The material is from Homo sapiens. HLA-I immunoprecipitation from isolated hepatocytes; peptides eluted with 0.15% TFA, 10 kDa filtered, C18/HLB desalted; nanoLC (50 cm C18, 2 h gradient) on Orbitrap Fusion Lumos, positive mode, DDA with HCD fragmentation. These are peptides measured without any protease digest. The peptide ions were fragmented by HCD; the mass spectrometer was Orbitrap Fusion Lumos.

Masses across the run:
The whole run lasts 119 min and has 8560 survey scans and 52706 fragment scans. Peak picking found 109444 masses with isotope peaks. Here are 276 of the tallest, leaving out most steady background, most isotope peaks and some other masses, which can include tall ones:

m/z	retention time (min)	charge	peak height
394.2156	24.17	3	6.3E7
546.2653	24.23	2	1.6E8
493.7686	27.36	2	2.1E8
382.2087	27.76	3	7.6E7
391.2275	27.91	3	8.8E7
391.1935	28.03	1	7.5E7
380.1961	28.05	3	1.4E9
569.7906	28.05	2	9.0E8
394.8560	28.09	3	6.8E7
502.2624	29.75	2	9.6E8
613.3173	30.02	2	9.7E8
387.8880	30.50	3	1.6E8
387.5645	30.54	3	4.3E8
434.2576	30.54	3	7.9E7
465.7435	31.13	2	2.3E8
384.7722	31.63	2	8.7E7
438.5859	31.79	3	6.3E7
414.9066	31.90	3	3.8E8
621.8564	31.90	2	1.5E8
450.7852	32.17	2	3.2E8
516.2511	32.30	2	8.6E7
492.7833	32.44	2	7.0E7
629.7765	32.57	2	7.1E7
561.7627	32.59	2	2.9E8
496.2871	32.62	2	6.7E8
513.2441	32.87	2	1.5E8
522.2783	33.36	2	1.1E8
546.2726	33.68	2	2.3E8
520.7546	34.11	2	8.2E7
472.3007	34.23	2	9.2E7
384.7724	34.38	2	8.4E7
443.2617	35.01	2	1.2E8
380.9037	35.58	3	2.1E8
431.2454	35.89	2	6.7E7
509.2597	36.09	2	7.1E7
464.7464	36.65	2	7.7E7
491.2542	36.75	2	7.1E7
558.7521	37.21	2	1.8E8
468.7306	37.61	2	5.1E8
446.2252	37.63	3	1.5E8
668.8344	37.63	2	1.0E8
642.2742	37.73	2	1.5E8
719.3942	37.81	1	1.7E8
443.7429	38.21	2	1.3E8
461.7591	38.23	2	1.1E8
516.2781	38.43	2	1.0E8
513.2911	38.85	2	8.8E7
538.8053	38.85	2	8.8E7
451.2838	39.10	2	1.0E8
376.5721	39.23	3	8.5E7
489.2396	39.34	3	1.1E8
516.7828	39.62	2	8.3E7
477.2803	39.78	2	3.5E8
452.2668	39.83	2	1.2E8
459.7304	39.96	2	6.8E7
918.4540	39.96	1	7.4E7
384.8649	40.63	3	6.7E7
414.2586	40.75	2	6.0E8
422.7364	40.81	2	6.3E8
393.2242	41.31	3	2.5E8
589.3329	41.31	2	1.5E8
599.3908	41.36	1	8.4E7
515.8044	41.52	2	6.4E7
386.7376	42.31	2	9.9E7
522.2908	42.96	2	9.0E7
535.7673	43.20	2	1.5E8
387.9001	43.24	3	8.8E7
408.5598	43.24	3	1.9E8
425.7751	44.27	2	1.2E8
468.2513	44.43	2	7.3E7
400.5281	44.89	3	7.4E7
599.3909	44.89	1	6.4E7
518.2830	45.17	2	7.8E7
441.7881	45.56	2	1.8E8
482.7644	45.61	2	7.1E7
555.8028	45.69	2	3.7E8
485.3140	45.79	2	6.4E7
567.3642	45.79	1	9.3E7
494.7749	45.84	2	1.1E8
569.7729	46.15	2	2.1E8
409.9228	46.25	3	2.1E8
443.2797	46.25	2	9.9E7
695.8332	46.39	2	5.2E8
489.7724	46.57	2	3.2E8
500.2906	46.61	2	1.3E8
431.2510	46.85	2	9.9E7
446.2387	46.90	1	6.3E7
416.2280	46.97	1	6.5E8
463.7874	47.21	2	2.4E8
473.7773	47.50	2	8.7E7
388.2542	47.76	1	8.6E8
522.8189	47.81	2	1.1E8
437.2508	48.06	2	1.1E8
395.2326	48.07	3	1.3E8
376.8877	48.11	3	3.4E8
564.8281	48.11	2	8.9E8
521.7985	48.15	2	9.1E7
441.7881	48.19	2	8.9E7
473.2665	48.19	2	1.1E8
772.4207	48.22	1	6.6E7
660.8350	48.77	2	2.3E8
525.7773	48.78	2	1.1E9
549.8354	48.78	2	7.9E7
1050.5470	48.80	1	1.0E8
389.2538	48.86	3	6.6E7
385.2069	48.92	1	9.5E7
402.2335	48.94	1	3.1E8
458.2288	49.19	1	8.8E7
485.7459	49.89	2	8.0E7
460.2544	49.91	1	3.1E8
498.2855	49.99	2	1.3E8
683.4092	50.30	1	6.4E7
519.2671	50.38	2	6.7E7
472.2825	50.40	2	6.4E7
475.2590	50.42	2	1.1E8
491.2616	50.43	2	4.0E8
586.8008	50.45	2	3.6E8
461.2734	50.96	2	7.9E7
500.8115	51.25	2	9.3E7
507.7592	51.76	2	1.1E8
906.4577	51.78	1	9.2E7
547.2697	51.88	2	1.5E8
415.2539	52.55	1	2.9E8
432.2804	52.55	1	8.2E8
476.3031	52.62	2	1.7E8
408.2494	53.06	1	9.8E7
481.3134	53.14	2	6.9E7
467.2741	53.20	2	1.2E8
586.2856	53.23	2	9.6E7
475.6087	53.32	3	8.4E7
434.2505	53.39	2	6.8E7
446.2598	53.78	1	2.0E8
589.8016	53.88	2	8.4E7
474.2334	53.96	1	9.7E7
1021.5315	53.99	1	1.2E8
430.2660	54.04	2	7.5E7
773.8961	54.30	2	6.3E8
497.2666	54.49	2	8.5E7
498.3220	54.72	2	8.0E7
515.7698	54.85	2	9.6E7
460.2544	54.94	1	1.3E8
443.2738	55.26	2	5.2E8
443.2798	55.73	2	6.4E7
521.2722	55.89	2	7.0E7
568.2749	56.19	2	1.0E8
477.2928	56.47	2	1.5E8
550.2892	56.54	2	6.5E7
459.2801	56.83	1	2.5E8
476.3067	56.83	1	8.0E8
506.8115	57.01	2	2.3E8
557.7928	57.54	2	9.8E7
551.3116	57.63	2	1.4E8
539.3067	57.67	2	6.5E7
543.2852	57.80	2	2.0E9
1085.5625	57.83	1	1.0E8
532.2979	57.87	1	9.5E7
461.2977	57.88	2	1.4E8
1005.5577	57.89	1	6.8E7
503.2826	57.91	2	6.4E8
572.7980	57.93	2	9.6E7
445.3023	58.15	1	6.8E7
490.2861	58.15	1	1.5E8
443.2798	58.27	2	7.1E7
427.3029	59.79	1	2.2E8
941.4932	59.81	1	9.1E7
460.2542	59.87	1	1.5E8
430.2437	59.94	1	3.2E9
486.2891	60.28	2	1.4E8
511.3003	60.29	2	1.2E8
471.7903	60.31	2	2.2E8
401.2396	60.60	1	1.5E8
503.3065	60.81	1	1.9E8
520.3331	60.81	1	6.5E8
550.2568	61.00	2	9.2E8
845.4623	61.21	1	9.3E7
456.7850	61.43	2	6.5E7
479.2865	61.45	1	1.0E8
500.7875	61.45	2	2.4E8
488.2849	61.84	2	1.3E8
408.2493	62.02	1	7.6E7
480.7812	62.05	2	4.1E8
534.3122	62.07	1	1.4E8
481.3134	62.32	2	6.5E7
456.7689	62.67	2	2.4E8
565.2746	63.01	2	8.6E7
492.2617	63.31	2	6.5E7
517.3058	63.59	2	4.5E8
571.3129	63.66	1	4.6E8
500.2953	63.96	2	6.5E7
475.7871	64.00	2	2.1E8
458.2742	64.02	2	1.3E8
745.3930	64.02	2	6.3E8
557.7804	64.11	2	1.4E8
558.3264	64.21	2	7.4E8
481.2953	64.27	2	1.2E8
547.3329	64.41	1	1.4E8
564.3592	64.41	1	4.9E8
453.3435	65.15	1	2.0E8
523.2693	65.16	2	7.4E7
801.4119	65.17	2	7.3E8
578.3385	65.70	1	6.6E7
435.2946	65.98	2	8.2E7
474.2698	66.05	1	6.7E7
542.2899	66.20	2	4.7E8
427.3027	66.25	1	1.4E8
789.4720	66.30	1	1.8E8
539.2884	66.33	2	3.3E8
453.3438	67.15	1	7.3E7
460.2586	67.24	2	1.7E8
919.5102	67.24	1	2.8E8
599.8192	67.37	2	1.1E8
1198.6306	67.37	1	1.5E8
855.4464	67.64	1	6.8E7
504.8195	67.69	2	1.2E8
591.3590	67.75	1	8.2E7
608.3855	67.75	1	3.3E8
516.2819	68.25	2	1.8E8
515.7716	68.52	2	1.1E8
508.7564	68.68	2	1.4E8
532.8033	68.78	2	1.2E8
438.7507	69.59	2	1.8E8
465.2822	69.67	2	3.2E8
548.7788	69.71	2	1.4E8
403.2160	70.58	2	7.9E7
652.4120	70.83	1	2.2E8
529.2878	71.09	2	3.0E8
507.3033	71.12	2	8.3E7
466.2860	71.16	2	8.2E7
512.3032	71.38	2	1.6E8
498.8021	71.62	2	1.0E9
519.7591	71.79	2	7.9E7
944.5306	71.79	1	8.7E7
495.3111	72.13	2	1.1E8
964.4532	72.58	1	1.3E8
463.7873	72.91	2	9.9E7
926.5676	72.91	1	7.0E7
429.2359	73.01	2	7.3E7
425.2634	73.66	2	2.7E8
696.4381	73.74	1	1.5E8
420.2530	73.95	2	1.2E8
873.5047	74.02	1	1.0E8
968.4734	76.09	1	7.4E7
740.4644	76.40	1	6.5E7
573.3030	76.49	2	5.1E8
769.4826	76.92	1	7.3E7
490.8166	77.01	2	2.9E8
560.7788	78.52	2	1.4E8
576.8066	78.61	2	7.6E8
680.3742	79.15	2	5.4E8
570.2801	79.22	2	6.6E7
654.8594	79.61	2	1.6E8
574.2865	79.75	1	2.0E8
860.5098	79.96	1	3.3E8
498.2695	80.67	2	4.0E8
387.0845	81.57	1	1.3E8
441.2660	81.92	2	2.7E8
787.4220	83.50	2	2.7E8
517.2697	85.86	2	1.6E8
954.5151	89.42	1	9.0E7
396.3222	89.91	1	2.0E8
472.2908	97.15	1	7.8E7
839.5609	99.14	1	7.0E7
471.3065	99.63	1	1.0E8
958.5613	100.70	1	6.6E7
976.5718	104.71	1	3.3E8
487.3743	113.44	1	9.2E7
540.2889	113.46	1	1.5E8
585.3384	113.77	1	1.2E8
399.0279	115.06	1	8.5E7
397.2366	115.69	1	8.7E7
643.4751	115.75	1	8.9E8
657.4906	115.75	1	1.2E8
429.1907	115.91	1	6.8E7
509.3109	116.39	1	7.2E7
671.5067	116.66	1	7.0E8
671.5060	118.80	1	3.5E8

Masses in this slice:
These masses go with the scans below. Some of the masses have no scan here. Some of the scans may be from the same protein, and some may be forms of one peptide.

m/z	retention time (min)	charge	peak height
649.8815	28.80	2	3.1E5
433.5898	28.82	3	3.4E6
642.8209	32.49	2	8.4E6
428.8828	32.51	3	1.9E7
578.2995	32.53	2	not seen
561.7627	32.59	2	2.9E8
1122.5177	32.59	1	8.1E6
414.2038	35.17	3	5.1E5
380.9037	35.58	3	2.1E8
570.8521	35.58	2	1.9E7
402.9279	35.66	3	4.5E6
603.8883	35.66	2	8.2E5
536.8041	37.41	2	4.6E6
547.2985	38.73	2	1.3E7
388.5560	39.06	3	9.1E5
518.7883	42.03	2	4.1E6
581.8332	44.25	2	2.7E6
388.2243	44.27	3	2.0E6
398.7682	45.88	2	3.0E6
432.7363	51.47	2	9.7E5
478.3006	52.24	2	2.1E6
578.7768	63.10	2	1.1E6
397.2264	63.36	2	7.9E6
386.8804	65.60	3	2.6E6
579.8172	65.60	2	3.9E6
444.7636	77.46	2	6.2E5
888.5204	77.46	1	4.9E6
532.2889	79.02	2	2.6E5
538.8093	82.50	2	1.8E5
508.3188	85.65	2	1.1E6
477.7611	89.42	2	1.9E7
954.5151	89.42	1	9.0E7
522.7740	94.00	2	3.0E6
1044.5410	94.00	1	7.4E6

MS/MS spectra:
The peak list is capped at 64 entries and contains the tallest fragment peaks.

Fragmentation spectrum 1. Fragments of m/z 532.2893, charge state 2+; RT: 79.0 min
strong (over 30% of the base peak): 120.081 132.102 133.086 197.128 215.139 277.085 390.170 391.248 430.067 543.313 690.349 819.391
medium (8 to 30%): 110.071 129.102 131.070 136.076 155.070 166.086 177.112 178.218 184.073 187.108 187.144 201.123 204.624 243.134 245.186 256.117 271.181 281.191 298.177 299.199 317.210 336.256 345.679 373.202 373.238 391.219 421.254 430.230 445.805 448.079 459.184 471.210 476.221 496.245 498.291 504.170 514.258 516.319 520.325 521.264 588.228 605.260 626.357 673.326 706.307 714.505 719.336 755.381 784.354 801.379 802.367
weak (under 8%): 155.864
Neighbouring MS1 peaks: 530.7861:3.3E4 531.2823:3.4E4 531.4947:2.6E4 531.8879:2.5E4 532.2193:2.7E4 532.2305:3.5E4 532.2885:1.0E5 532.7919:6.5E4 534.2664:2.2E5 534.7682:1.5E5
Suggested sequence: LTTNIM[Oxidation]EIL
How sure: 99%
Competing matches: none close
Source protein: Fibrinogen alpha chain (FGA, P02671)
Peaks accounted for:
132.102	y1+
187.144	a2+
197.128	b2-H2O+
215.139	b2+
245.186	y2+
298.177	b3-H2O+
390.170	int. IM[Oxidation]E
430.230	b4+
476.221	int. TNIM[Oxidation]
521.264	y4+
543.313	b5+
673.326	b6-NH3+
690.349	b6+
801.379	b7-H2O+
802.367	b7-NH3+
819.391	b7+

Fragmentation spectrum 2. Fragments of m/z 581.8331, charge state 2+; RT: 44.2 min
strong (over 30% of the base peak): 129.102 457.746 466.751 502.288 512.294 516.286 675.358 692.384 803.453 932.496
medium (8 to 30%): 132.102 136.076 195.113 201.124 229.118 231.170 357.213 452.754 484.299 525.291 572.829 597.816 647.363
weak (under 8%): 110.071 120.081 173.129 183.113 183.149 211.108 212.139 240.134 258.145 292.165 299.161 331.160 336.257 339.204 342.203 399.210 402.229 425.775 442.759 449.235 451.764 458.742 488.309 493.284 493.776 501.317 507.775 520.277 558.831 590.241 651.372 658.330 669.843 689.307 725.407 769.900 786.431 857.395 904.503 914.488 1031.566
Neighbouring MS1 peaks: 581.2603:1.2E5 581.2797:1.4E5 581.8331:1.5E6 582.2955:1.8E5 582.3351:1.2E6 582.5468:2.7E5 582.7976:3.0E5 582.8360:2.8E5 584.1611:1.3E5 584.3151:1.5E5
Suggested sequence: RQNIYKEVI
How sure: 99%
Competing matches: none close
Source protein: Synaptojanin-1 (SYNJ1, O43426)
Peaks accounted for:
132.102	y1+
136.076	imm. Y
201.124	int. EV-CO
211.108	int. EV-H2O
229.118	int. EV
231.170	y2+
240.134	int. KE-H2O
258.145	int. KE
292.165	int. YK
339.204	int. KEV-H2O
342.203	y3-H2O+
357.213	int. KEV
399.210	b3+
402.229	b6++
457.746	b7-H2O++
466.751	b7++
484.299	a4+
488.309	y4+
507.775	b8-NH3++
512.294	b4+
516.286	b8++
520.277	int. YKEV
572.829	p-H2O++
647.363	a5+
651.372	y5+
658.330	b5-NH3+
675.358	b5+
786.431	b6-NH3+
803.453	b6+
904.503	a7+
914.488	b7-H2O+
932.496	b7+
1031.566	b8+

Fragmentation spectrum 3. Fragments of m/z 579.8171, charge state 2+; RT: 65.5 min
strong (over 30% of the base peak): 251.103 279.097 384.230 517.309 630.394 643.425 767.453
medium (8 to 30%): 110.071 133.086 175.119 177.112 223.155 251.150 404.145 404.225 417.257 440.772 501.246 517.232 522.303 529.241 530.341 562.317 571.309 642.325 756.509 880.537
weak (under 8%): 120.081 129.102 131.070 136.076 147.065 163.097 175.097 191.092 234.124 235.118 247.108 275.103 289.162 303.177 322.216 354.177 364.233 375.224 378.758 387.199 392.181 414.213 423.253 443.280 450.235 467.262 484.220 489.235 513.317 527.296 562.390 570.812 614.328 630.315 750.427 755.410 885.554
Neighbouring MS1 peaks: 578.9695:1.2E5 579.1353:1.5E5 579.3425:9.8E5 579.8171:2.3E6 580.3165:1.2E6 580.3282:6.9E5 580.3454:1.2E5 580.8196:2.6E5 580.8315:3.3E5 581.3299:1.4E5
Suggested sequence: DYLHLLTQR
How sure: 99%
Competing matches: none close
Source protein: Fibrinogen alpha chain (FGA, P02671)
Peaks accounted for:
110.071	imm. H
136.076	imm. Y
175.119	y1+
223.155	int. LH-CO
251.103	a2+
251.150	int. LH
279.097	b2+
303.177	y2+
364.233	int. LHL
375.224	y6-H2O++
384.230	y6++
387.199	y3-NH3+
392.181	b3+
404.225	y3+
414.213	int. YLH
440.772	y7++
501.246	a4+
517.309	y4+
522.303	y8++
527.296	int. YLHL
529.241	b4+
570.812	p-H2O++
571.309	p-NH3++
614.328	a5+
630.394	y5+
642.325	b5+
750.427	y6-NH3+
755.410	b6+
767.453	y6+
880.537	y7+

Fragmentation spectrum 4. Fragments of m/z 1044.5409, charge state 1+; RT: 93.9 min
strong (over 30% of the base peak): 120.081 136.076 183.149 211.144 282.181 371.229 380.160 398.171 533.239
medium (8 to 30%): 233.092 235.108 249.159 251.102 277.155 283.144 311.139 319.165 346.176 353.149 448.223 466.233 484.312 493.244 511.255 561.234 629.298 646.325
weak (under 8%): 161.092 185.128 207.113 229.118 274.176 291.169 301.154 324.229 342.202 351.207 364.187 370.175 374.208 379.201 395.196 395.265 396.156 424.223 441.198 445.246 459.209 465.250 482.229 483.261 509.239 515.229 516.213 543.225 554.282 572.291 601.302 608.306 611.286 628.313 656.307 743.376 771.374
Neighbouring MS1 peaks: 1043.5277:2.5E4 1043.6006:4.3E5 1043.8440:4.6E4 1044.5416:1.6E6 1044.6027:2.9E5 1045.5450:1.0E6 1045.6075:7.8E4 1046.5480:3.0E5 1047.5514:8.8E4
Suggested sequence: YSFYLPIAA
How sure: 99%
Competing matches: none close
Source protein: Farnesyl pyrophosphate synthase (FDPS, P14324)
Peaks accounted for:
120.081	imm. F
136.076	imm. Y
161.092	y2+
251.102	b2+
274.176	y3+
282.181	int. PIA
324.229	int. LPI
370.175	a3+
371.229	y4+
374.208	int. YLP
395.265	int. LPIA
398.171	b3+
424.223	int. FYL
484.312	y5+
511.255	int. SFYL
533.239	a4+
543.225	b4-H2O+
561.234	b4+
656.307	b5-H2O+
743.376	a6+
771.374	b6+

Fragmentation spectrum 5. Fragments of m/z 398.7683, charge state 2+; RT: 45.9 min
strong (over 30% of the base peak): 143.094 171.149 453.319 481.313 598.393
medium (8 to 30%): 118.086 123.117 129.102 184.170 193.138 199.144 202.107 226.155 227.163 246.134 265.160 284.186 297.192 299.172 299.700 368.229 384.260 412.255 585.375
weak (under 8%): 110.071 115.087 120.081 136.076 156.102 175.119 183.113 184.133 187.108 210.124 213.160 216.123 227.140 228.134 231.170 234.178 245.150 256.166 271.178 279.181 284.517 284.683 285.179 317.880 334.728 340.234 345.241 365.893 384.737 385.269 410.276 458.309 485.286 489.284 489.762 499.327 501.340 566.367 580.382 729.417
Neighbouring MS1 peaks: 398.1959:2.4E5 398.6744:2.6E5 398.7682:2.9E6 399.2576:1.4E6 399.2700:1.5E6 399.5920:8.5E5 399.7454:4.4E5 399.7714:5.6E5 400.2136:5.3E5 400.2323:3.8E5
Suggested sequence: VVPKAAIV
How sure: 70%
Competing matches: none close
Source protein: Thioredoxin-interacting protein (TXNIP, Q9H3M7), if the peptide is right
Peaks accounted for:
118.086	y1+
171.149	a2+
199.144	b2+
213.160	y2-H2O+
231.170	y2+
256.166	int. AAI
271.178	int. KAA
297.192	int. PKA
299.700	y6++
368.229	int. PKAA
384.260	int. KAAI
481.313	int. PKAAI
501.340	y5+
566.367	b6+
598.393	y6+

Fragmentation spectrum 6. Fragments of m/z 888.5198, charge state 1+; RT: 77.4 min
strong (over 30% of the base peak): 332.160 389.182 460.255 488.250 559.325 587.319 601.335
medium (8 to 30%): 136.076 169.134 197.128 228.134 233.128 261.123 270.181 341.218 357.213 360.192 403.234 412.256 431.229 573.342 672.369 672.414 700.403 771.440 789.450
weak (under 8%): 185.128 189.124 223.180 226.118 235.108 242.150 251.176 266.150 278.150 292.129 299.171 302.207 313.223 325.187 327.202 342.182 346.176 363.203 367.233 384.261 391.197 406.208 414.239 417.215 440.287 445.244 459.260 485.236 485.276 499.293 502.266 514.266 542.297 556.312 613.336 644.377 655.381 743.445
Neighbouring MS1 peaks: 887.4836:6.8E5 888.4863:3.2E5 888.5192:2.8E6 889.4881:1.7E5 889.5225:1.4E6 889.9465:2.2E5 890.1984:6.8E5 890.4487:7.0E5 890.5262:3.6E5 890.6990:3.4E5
Suggested sequence: VPYAGVLAV
How sure: 99%
Competing matches: none close
Source protein: Dolichol kinase (DOLK, Q9UPQ8)
Peaks accounted for:
136.076	imm. Y
169.134	a2+
189.124	y2+
197.128	b2+
228.134	int. AGV
270.181	int. GVL
292.129	int. YAG
302.207	y3+
332.160	int. PYA
341.218	int. AGVL
360.192	b3+
389.182	int. PYAG
391.197	int. YAGV
403.234	a4+
431.229	b4+
460.255	a5+
488.250	b5+
559.325	a6+
587.319	b6+
601.335	int. PYAGVL
700.403	b7+
743.445	a8+
771.440	b8+
789.450	y8+

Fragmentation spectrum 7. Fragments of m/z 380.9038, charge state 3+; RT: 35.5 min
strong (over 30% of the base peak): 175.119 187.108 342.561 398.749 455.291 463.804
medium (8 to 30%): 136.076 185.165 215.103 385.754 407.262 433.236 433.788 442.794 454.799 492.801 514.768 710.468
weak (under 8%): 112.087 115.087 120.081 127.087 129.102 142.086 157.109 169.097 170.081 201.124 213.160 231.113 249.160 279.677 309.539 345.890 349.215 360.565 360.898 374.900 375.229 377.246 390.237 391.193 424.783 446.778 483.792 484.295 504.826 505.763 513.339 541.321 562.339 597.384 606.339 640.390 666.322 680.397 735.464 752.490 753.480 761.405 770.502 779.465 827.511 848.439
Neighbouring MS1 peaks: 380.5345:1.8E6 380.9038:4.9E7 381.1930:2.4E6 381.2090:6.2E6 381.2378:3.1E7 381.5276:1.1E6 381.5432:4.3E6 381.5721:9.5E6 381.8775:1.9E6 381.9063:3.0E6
Suggested sequence: DVLVRNLRR
How sure: 99%
Competing matches: none close
Source protein: Cytochrome P450 3A4 (CYP3A4, P08684) (or a close relative)
Peaks accounted for:
112.087	imm. R-NH3
157.109	y1-H2O+
175.119	y1+
185.165	int. VL-CO
187.108	a2+
213.160	int. VL
215.103	b2+
279.677	y4++
309.539	y7+++
342.561	y8+++
349.215	y5-NH3++
374.900	p-H2O+++
375.229	p-NH3+++
398.749	y6-NH3++
407.262	y6++
455.291	y7-NH3++
463.804	y7++
483.792	b8++
484.295	b8++ M+1
504.826	y8-NH3++
513.339	y8++
541.321	y4-NH3+

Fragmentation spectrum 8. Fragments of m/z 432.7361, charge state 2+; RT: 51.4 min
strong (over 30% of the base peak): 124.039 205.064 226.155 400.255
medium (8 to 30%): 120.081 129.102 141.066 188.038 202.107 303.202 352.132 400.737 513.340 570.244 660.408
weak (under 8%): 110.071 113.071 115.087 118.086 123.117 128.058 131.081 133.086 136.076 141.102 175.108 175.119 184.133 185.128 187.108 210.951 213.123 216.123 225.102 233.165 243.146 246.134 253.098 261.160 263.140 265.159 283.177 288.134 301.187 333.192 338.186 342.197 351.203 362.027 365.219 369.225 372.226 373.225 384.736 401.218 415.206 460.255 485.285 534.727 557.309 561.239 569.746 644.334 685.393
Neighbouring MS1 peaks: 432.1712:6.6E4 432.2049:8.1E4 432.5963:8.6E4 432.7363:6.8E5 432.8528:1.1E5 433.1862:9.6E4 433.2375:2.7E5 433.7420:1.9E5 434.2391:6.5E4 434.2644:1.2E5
Suggested sequence: GM[Oxidation]FIPKGV
How sure: 99%
Competing matches: none close
Source protein: Cytochrome P450 3A4 (CYP3A4, P08684) (or a close relative)
Peaks accounted for:
118.086	y1+
120.081	imm. F
141.066	b2-CH4SO+
175.108	y2+
205.064	b2+
283.177	int. PKG
288.134	b3-CH4SO+
303.202	y3+
352.132	b3+
400.255	y4+
400.737	p-CH4SO++
401.218	b4-CH4SO+
513.340	y5+
660.408	y6+

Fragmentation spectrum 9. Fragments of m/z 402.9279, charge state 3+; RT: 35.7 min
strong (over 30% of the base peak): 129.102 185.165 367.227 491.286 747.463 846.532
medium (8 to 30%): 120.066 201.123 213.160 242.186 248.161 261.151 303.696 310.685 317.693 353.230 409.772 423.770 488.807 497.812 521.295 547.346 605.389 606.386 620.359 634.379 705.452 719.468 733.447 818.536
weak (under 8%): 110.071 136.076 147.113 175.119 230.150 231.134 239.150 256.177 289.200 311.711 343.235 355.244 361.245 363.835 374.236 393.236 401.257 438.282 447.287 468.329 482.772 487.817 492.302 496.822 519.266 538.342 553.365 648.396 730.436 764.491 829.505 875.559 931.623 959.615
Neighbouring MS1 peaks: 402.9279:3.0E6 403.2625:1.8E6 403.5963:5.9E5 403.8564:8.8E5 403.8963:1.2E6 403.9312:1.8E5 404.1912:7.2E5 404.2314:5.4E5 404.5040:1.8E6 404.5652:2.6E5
Suggested sequence: LVVRHQLLKT
How sure: 99%
Competing matches: none close
Source protein: Cytochrome c oxidase subunit 7C, mitochondrial (COX7C, P15954)
Peaks accounted for:
110.071	imm. H
120.066	y1+
185.165	a2+
213.160	b2+
230.150	y2-H2O+
231.134	y2-NH3+
248.161	y2+
343.235	y3-H2O+
355.244	int. VVR
361.245	y3+
367.227	b6++
393.236	int. VRH
423.770	b7++
468.329	b4+
488.807	y8-H2O++
492.302	int. VVRH
497.812	y8++
521.295	int. VRHQ
538.342	y9-H2O++
547.346	y9++
605.389	b5+
705.452	a6+
733.447	b6+
818.536	a7+
829.505	b7-NH3+
846.532	b7+
931.623	a8+
959.615	b8+

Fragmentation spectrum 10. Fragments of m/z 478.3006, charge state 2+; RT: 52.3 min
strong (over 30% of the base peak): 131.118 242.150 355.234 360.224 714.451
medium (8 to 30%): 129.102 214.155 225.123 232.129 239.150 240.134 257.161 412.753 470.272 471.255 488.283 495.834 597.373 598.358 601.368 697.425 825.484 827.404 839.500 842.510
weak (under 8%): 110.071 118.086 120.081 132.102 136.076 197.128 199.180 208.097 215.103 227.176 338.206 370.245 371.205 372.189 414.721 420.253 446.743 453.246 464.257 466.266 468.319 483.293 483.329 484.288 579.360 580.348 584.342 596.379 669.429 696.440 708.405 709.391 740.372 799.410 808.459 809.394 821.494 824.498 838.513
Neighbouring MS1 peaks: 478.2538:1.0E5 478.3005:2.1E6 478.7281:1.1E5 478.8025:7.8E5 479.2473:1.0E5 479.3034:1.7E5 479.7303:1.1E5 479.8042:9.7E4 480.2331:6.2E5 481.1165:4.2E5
Suggested sequence: IQLLQKNV
How sure: 99%
Competing matches: none close
Source protein: Fibrinogen alpha chain (FGA, P02671)
Peaks accounted for:
118.086	y1+
199.180	int. LL-CO
214.155	a2+
215.103	y2-NH3+
225.123	b2-NH3+
227.176	int. LL
232.129	y2+
242.150	b2+
257.161	int. QK
338.206	b3-NH3+
355.234	b3+
360.224	y3+
370.245	int. LQK
371.205	int. QKN
468.319	b4+
470.272	y4-H2O+
471.255	y4-NH3+
483.293	int. QLLQ
483.329	int. LLQK
484.288	int. LQKN
488.283	y4+
584.342	y5-NH3+
596.379	b5+
601.368	y5+
697.425	y6-NH3+
714.451	y6+
821.494	b7-NH3+
825.484	y7-NH3+
838.513	b7+
842.510	y7+

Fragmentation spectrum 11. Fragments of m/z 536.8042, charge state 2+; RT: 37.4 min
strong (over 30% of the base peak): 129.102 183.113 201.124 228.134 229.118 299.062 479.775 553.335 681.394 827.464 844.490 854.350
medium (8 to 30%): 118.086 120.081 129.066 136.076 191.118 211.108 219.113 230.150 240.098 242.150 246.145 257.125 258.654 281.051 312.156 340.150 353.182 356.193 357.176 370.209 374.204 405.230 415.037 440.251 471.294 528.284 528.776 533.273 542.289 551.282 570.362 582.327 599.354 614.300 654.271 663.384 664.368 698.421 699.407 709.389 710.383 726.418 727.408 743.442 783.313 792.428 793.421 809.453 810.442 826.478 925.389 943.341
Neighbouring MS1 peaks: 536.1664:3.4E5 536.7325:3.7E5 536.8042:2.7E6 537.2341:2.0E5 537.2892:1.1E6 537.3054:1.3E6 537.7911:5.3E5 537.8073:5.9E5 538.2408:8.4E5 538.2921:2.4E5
Suggested sequence: EVTKLQQQV
How sure: 99%
Competing matches: none close
Source protein: F-box only protein 28 (FBXO28, Q9NVF7)
Peaks accounted for:
118.086	y1+
201.124	a2+
211.108	b2-H2O+
228.134	y2-H2O+
229.118	b2+
230.150	int. TK
242.150	int. LQ
246.145	y2+
257.125	int. QQ
312.156	b3-H2O+
356.193	y3-H2O+
357.176	y3-NH3+
370.209	int. LQQ
374.204	y3+
405.230	b7-H2O++
440.251	b4-H2O+
471.294	int. TKLQ
553.335	b5-H2O+
681.394	b6-H2O+
699.407	b6+
726.418	y6-NH3+
743.442	y6+
809.453	b7-H2O+
810.442	b7-NH3+
826.478	y7-H2O+
827.464	b7+
844.490	y7+

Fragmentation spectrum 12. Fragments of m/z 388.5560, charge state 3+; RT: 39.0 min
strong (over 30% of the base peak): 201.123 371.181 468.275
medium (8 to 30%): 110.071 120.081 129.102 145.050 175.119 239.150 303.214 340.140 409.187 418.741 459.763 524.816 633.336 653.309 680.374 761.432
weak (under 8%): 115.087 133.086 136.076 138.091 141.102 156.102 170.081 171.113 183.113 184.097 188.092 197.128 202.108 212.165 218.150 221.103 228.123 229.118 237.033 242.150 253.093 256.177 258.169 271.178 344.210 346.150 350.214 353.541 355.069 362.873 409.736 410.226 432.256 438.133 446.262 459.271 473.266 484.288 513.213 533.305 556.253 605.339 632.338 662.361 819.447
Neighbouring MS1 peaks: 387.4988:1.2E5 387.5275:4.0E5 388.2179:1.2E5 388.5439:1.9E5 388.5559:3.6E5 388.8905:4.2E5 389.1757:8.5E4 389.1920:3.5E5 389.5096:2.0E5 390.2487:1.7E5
Suggested sequence: DLVRFTEKR
How sure: 99%
Competing matches: none close
Source protein: Farnesyl pyrophosphate synthase (FDPS, P14324)
Peaks accounted for:
120.081	imm. F
175.119	y1+
201.123	a2+
229.118	b2+
256.177	int. VR
303.214	y2+
350.214	y8+++
409.736	y6-H2O++
410.226	y6-NH3++
418.741	y6++
432.256	y3+
459.271	y7-H2O++
459.763	y7-NH3++
468.275	y7++
484.288	b4+
524.816	y8++
533.305	y4+
662.361	y5-H2O+
680.374	y5+
819.447	y6-NH3+

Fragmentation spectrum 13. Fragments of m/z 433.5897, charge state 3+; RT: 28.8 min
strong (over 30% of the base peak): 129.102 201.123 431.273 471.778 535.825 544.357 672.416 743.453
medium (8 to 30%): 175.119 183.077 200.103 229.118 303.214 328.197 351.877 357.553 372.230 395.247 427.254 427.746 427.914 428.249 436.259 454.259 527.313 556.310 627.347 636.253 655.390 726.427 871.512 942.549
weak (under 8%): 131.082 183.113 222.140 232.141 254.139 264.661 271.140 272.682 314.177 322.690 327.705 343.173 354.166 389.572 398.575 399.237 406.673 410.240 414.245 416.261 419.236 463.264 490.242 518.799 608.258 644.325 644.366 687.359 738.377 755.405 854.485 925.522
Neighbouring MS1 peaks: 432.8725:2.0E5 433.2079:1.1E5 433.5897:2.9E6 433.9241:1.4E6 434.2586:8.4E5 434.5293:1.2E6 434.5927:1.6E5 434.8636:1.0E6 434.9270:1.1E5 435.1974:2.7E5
Suggested sequence: DLKAQAQLQKR
How sure: 99%
Competing matches: none close
Source protein: Coiled-coil domain-containing protein 50 (CCDC50, Q8IVM0)
Peaks accounted for:
175.119	y1+
200.103	int. AQ
201.123	a2+
229.118	b2+
271.140	int. AQA
272.682	y4++
303.214	y2+
314.177	b6++
328.197	y5-NH3++
357.553	y9+++
372.230	y6++
395.247	y10+++
399.237	int. KAQA
410.240	b4-H2O+
414.245	y3-NH3+
427.746	y7-NH3++
427.914	p-NH3+++
428.249	b4+
431.273	y3+
436.259	y7++
463.264	y8-NH3++
471.778	y8++
527.313	y9-NH3++
535.825	y9++
544.357	y4+
556.310	b5+
627.347	b6+
655.390	y5-NH3+
672.416	y5+
726.427	y6-NH3+
738.377	b7-NH3+
743.453	y6+
755.405	b7+
854.485	y7-NH3+
871.512	y7+
925.522	y8-NH3+
942.549	y8+

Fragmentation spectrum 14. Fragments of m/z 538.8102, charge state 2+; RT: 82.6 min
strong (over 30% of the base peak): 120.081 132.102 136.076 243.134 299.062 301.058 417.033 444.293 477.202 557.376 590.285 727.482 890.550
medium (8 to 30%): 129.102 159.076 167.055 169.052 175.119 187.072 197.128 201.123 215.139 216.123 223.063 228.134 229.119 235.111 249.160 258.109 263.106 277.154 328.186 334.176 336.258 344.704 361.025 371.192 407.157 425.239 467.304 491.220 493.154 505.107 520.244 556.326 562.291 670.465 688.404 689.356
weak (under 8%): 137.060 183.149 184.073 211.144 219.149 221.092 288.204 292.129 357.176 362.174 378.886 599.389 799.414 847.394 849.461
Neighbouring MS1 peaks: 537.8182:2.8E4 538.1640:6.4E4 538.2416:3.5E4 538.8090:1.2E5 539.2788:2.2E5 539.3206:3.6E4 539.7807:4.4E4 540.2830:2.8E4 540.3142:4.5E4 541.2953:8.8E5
Suggested sequence: DAYGLLGVLR
How sure: 99%
Competing matches: none close
Source protein: Synaptojanin-1 (SYNJ1, O43426)
Peaks accounted for:
136.076	imm. Y
159.076	a2+
175.119	y1+
187.072	b2+
288.204	y2+
292.129	int. AYG
334.176	int. YGL
407.157	b4+
444.293	y4+
520.244	b5+
557.376	y5+
670.465	y6+
727.482	y7+
890.550	y8+

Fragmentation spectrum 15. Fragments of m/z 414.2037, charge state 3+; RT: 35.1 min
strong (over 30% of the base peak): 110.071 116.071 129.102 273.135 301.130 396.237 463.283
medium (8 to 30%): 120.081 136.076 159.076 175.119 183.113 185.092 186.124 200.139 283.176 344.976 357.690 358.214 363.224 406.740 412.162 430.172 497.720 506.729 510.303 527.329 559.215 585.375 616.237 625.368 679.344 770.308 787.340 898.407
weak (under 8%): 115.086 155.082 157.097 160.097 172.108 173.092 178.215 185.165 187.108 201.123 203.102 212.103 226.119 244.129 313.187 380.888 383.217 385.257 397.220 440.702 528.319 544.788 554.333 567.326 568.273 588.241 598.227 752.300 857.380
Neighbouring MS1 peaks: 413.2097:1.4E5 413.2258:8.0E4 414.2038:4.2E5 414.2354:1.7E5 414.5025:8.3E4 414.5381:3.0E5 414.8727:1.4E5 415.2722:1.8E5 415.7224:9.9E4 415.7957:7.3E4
Suggested sequence: HYEEGPGKNLP
How sure: 99%
Competing matches: none close
Source protein: Cytochrome c oxidase subunit 7C, mitochondrial (COX7C, P15954)
Peaks accounted for:
110.071	imm. H
116.071	y1+
136.076	imm. Y
155.082	int. GP
186.124	int. GK
212.103	int. GPG
273.135	a2+
283.176	int. PGK
301.130	b2+
313.187	y6++
397.220	int. PGKN
412.162	b3-H2O+
430.172	b3+
440.702	b8-H2O++
497.720	b9-H2O++
506.729	b9++
510.303	int. PGKNL
528.319	y5+
559.215	b4+
588.241	a5+
598.227	b5-H2O+
616.237	b5+
625.368	y6+
752.300	b7-H2O+
770.308	b7+
898.407	b8+

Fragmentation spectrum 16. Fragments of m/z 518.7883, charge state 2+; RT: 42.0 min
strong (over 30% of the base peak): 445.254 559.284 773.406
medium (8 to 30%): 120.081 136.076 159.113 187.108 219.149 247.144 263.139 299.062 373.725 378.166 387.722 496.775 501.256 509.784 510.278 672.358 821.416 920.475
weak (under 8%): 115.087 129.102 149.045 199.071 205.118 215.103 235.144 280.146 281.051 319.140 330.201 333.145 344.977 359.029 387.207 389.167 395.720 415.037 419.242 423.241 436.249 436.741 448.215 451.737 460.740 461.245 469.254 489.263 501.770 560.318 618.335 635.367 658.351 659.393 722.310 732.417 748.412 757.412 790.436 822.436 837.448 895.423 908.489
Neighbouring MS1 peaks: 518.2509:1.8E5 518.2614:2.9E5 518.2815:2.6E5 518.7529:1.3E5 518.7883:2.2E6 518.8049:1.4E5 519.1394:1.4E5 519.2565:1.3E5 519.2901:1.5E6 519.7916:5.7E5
Suggested sequence: VFTNRRPF
How sure: 98%
Competing matches: none close
Source protein: Cytochrome P450 3A4 (CYP3A4, P08684) (or a close relative)
Peaks accounted for:
120.081	imm. F
219.149	a2+
247.144	b2+
263.139	y2+
387.207	y6-NH3++
387.722	b6++
395.720	y6++
419.242	y3+
436.249	b7++
460.740	y7-NH3++
469.254	y7++
509.784	p-H2O++
510.278	p-NH3++
618.335	b5+
672.358	y5-NH3+
757.412	b6-NH3+
773.406	y6-NH3+
790.436	y6+
920.475	y7-NH3+

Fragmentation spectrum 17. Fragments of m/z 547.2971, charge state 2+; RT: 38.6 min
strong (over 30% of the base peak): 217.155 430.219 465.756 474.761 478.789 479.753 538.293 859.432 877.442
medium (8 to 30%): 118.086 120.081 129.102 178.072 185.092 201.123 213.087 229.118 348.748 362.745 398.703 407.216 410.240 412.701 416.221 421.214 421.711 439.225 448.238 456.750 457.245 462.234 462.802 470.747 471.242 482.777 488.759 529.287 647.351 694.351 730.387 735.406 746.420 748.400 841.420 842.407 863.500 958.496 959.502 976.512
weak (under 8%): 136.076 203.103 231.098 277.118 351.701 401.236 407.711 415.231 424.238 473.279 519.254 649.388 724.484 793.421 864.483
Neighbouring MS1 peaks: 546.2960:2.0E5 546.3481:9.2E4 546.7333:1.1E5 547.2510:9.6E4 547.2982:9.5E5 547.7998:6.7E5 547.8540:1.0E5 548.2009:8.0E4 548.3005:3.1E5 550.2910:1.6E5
Suggested sequence: ETKKNFEVV
How sure: 99%
Competing matches: none close
Source protein: Thioredoxin-interacting protein (TXNIP, Q9H3M7)
Peaks accounted for:
118.086	y1+
120.081	imm. F
201.123	int. EV-CO
203.103	a2+
213.087	b2-H2O+
217.155	y2+
229.118	int. EV
231.098	b2+
277.118	int. FE
430.219	b7-H2O++
439.225	b7++
479.753	b8-H2O++
482.777	y8++
488.759	b8++
519.254	int. KNFE
538.293	p-H2O++
730.387	b6-H2O+
735.406	y6+
748.400	b6+
859.432	b7-H2O+
863.500	y7+
877.442	b7+
958.496	b8-H2O+
959.502	b8-H2O+ M+1
976.512	b8+

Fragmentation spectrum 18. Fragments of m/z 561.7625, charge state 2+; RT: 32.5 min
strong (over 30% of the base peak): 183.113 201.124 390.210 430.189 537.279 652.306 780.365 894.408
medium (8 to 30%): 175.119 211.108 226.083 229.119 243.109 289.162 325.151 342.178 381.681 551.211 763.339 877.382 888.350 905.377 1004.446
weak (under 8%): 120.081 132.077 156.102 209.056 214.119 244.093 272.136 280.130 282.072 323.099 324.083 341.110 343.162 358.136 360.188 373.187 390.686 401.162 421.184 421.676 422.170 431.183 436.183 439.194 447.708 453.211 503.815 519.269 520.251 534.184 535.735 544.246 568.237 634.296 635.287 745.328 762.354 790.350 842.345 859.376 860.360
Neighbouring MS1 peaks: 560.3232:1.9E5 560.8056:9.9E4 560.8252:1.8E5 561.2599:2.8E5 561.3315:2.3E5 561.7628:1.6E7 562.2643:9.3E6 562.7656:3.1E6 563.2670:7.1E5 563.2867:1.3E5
Suggested sequence: EVNQDFTNR
How sure: 99%
Competing matches: none close
Source protein: Fibrinogen alpha chain (FGA, P02671)
Peaks accounted for:
120.081	imm. F
175.119	y1+
201.124	a2+
211.108	b2-H2O+
214.119	int. VN
229.119	b2+
243.109	int. NQ
244.093	int. QD
272.136	y2-NH3+
289.162	y2+
325.151	b3-H2O+
342.178	int. VNQ
343.162	b3+
358.136	int. NQD
373.187	y3-NH3+
381.681	y6-H2O++
390.210	y3+
390.686	y6++
439.194	y7-NH3++
447.708	y7++
453.211	b4-H2O+
519.269	y4-H2O+
520.251	y4-NH3+
537.279	y4+
568.237	b5-H2O+
634.296	y5-H2O+
652.306	y5+
762.354	y6-H2O+
763.339	y6-NH3+
780.365	y6+
877.382	y7-NH3+
894.408	y7+

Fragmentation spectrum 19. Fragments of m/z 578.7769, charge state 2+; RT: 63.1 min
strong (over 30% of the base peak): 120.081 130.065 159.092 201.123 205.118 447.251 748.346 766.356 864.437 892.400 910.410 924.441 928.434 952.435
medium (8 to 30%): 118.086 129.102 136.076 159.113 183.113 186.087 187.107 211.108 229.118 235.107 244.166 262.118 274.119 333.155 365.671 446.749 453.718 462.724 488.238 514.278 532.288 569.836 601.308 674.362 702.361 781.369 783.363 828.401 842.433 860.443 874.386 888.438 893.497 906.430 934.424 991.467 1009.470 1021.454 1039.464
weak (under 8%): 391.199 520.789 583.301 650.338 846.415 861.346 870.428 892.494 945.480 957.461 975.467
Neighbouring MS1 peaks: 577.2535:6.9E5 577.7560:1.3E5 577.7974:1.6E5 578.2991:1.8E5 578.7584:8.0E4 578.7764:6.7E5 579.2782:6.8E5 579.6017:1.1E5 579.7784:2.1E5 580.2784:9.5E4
Suggested sequence: EVFRSM[Oxidation]WSV
How sure: 99%
Competing matches: none close
Source protein: Synaptojanin-1 (SYNJ1, O43426)
Peaks accounted for:
118.086	y1+
120.081	imm. F
159.092	imm. W
187.107	y2-H2O+
201.123	a2+
205.118	y2+
211.108	b2-H2O+
229.118	b2+
274.119	int. WS
391.199	y3+
514.278	b4-H2O+
532.288	b4+
601.308	b5-H2O+
702.361	b6-CH4SO+
748.346	b6-H2O+
766.356	b6+
781.369	y6+
864.437	y7-CH4SO+
888.438	b7-CH4SO+
924.441	a7+
928.434	y7+
934.424	b7-H2O+
952.435	b7+
975.467	b8-CH4SO+
1021.454	b8-H2O+
1039.464	b8+

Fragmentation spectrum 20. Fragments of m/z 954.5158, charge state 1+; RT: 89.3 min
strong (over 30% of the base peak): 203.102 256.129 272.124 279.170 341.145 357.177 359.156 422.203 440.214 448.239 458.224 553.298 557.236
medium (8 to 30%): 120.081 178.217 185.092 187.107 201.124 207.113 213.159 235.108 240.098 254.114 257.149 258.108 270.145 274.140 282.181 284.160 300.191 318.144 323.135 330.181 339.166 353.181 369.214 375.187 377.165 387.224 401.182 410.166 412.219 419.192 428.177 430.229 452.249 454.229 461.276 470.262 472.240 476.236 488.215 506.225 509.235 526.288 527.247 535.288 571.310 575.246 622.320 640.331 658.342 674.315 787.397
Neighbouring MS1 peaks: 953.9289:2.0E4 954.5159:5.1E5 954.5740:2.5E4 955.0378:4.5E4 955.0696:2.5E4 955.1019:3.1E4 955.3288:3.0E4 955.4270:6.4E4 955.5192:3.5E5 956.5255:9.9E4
Suggested sequence: TTSSVLSFI
How sure: 99%
Competing matches: none close
Source protein: Cytochrome P450 3A4 (CYP3A4, P08684) (or a close relative)
Peaks accounted for:
120.081	imm. F
203.102	b2+
256.129	int. SSV-H2O
274.140	int. SSV
279.170	y2+
282.181	int. SVL-H2O
300.191	int. SVL
359.156	b4-H2O+
375.187	int. TSSV
377.165	b4+
387.224	int. SSVL
448.239	a5+
458.224	b5-H2O+
461.276	y4-H2O+
476.236	b5+
571.310	b6-H2O+
658.342	b7-H2O+

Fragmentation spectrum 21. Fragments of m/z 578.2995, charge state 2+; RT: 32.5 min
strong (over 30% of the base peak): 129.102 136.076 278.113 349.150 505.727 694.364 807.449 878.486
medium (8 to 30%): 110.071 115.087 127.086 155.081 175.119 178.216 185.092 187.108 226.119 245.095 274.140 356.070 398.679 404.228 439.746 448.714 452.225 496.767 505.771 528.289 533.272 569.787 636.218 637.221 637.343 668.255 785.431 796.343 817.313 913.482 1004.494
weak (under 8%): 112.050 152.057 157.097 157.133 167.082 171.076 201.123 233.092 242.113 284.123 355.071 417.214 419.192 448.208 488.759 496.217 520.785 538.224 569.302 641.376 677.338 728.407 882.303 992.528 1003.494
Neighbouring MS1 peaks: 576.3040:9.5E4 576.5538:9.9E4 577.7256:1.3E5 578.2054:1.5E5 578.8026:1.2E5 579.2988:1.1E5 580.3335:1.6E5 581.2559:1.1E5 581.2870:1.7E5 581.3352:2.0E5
Suggested sequence: YNAIGGKYNR
How sure: 99%
Competing matches: none close
Source protein: Farnesyl pyrophosphate synthase (FDPS, P14324)
Peaks accounted for:
136.076	imm. Y
175.119	y1+
278.113	b2+
349.150	b3+
404.228	y7++
439.746	y8++
452.225	y3+
496.767	y9++
569.787	p-NH3++
637.343	y5+
677.338	y6-NH3+
694.364	y6+
807.449	y7+
878.486	y8+
992.528	y9+

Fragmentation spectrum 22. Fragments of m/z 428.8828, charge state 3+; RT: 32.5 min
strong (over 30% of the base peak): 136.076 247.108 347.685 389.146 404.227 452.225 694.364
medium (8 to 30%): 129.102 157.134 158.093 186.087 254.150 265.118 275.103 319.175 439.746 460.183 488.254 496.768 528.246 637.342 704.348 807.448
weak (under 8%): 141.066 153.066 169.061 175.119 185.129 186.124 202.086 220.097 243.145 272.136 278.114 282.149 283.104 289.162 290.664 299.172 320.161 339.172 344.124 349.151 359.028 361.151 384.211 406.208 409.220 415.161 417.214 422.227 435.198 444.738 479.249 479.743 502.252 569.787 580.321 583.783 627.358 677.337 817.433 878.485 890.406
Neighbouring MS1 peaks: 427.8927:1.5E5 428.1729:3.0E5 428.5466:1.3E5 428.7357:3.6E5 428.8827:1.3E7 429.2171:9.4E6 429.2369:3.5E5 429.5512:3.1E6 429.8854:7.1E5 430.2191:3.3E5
Compared with scan 21, this peptide measures about 129.04 Da heavier. Shared peaks include that scan's y3+, y5+, y6+, y7+, y7++, y8+, y8++ and y9++.
Suggested sequence: EYNAIGGKYNR
How sure: 99%
Competing matches: none close
Source protein: Farnesyl pyrophosphate synthase (FDPS, P14324)
Peaks accounted for:
136.076	imm. Y
157.134	int. AI-CO
158.093	y1-NH3+
175.119	y1+
185.129	int. AI
186.087	int. NA
186.124	int. GK
243.145	int. GGK
265.118	a2+
272.136	y2-NH3+
275.103	b2-H2O+
278.114	int. YN
282.149	y4-NH3++
289.162	y2+
290.664	y4++
299.172	int. NAI
319.175	y5++
339.172	y6-NH3++
347.685	y6++
349.151	int. YNA
389.146	b3-H2O+
404.227	y7++
406.208	int. KYN
417.214	b8++
435.198	y3-NH3+
439.746	y8++
452.225	y3+
460.183	b4-H2O+
488.254	y9-NH3++
496.768	y9++
569.787	y10-NH3++
580.321	y4+
637.342	y5+
677.337	y6-NH3+
694.364	y6+
807.448	y7+
878.485	y8+

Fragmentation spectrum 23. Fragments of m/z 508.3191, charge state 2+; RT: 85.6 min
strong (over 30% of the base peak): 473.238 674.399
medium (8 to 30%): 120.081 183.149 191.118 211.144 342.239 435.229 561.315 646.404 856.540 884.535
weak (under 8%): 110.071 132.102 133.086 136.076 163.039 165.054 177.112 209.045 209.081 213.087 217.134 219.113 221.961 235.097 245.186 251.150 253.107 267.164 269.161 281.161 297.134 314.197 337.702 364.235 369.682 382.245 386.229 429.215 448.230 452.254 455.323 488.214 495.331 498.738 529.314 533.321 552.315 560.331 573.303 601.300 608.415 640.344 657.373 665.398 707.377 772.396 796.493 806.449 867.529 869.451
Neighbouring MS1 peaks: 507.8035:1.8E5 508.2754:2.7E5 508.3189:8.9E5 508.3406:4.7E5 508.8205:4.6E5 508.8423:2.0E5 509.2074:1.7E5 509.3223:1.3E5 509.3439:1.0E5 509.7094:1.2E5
Suggested sequence: RQYLLPLL
How sure: 95%
Competing matches: none close
Source protein: Protein myomixer (MYMX, A0A1B0GTQ4)
Peaks accounted for:
132.102	y1+
136.076	imm. Y
183.149	int. LP-CO
211.144	int. LP
245.186	y2+
281.161	b4++
337.702	b5++
342.239	y3+
386.229	b6++
448.230	b3+
455.323	y4+
533.321	a4+
561.315	b4+
646.404	a5+
657.373	b5-NH3+
674.399	b5+
856.540	a7+
884.535	b7+

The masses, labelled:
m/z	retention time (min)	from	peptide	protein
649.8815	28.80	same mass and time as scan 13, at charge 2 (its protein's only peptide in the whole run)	DLKAQAQLQKR	CCDC50 (rests on one peptide)
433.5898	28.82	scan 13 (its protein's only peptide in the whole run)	DLKAQAQLQKR	CCDC50 (rests on one peptide)
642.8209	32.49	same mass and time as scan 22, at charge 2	EYNAIGGKYNR	FDPS
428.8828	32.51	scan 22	EYNAIGGKYNR	FDPS
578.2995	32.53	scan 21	YNAIGGKYNR	FDPS
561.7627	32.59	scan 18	EVNQDFTNR	FGA
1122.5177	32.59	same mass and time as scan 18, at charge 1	EVNQDFTNR	FGA
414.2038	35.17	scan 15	HYEEGPGKNLP	COX7C
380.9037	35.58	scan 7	DVLVRNLRR	CYP3A4 (or a close relative)
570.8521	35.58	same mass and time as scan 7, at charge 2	DVLVRNLRR	CYP3A4 (or a close relative)
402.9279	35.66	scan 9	LVVRHQLLKT	COX7C
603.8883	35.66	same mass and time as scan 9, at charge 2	LVVRHQLLKT	COX7C
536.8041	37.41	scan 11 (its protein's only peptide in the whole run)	EVTKLQQQV	FBXO28 (rests on one peptide)
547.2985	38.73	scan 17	ETKKNFEVV	TXNIP
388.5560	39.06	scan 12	DLVRFTEKR	FDPS
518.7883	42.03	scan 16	VFTNRRPF	CYP3A4 (or a close relative)
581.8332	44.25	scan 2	RQNIYKEVI	SYNJ1
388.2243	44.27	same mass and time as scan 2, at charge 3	RQNIYKEVI	SYNJ1
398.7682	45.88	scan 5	VVPKAAIV (uncertain)	TXNIP, if the peptide is right
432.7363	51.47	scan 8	GM[Oxidation]FIPKGV	CYP3A4 (or a close relative)
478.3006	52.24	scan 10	IQLLQKNV	FGA
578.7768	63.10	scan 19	EVFRSM[Oxidation]WSV	SYNJ1
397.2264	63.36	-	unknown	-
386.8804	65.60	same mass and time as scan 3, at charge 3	DYLHLLTQR	FGA
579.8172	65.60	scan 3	DYLHLLTQR	FGA
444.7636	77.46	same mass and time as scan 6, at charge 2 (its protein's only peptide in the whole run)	VPYAGVLAV	DOLK (rests on one peptide)
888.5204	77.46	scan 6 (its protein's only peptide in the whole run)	VPYAGVLAV	DOLK (rests on one peptide)
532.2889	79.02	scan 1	LTTNIM[Oxidation]EIL	FGA
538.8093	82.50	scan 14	DAYGLLGVLR	SYNJ1
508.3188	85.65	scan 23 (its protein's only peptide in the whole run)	RQYLLPLL	MYMX (rests on one peptide)
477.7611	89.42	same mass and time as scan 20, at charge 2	TTSSVLSFI	CYP3A4 (or a close relative)
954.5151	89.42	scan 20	TTSSVLSFI	CYP3A4 (or a close relative)
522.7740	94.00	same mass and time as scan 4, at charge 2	YSFYLPIAA	FDPS
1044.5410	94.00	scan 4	YSFYLPIAA	FDPS

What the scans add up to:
- Scans 1, 3, 10 and 18: 4 peptides of Fibrinogen alpha chain (FGA, P02671). These scans cover residues 76-84, 105-113, 152-159 and 712-720 of its 866 residues.
- Scans 2, 14 and 19: 3 peptides of Synaptojanin-1 (SYNJ1, O43426). These scans cover residues 58-67, 423-431 and 878-886 of its 1573 residues.
- Scans 4, 12, 21 and 22: 4 peptides of Farnesyl pyrophosphate synthase (FDPS, P14324). These scans cover residues 116-126, 250-258 and 270-278 of its 419 residues.
- Scans 7, 8, 16 and 20: 4 peptides of Cytochrome P450 3A4 (CYP3A4, P08684). These scans cover residues 101-108, 154-162, 309-317 and 385-392 of its 503 residues. Each could also come from a close relative.
- Scans 9 and 15: 2 peptides of Cytochrome c oxidase subunit 7C, mitochondrial (COX7C, P15954). These scans cover residues 18-28 and 54-63 of its 63 residues.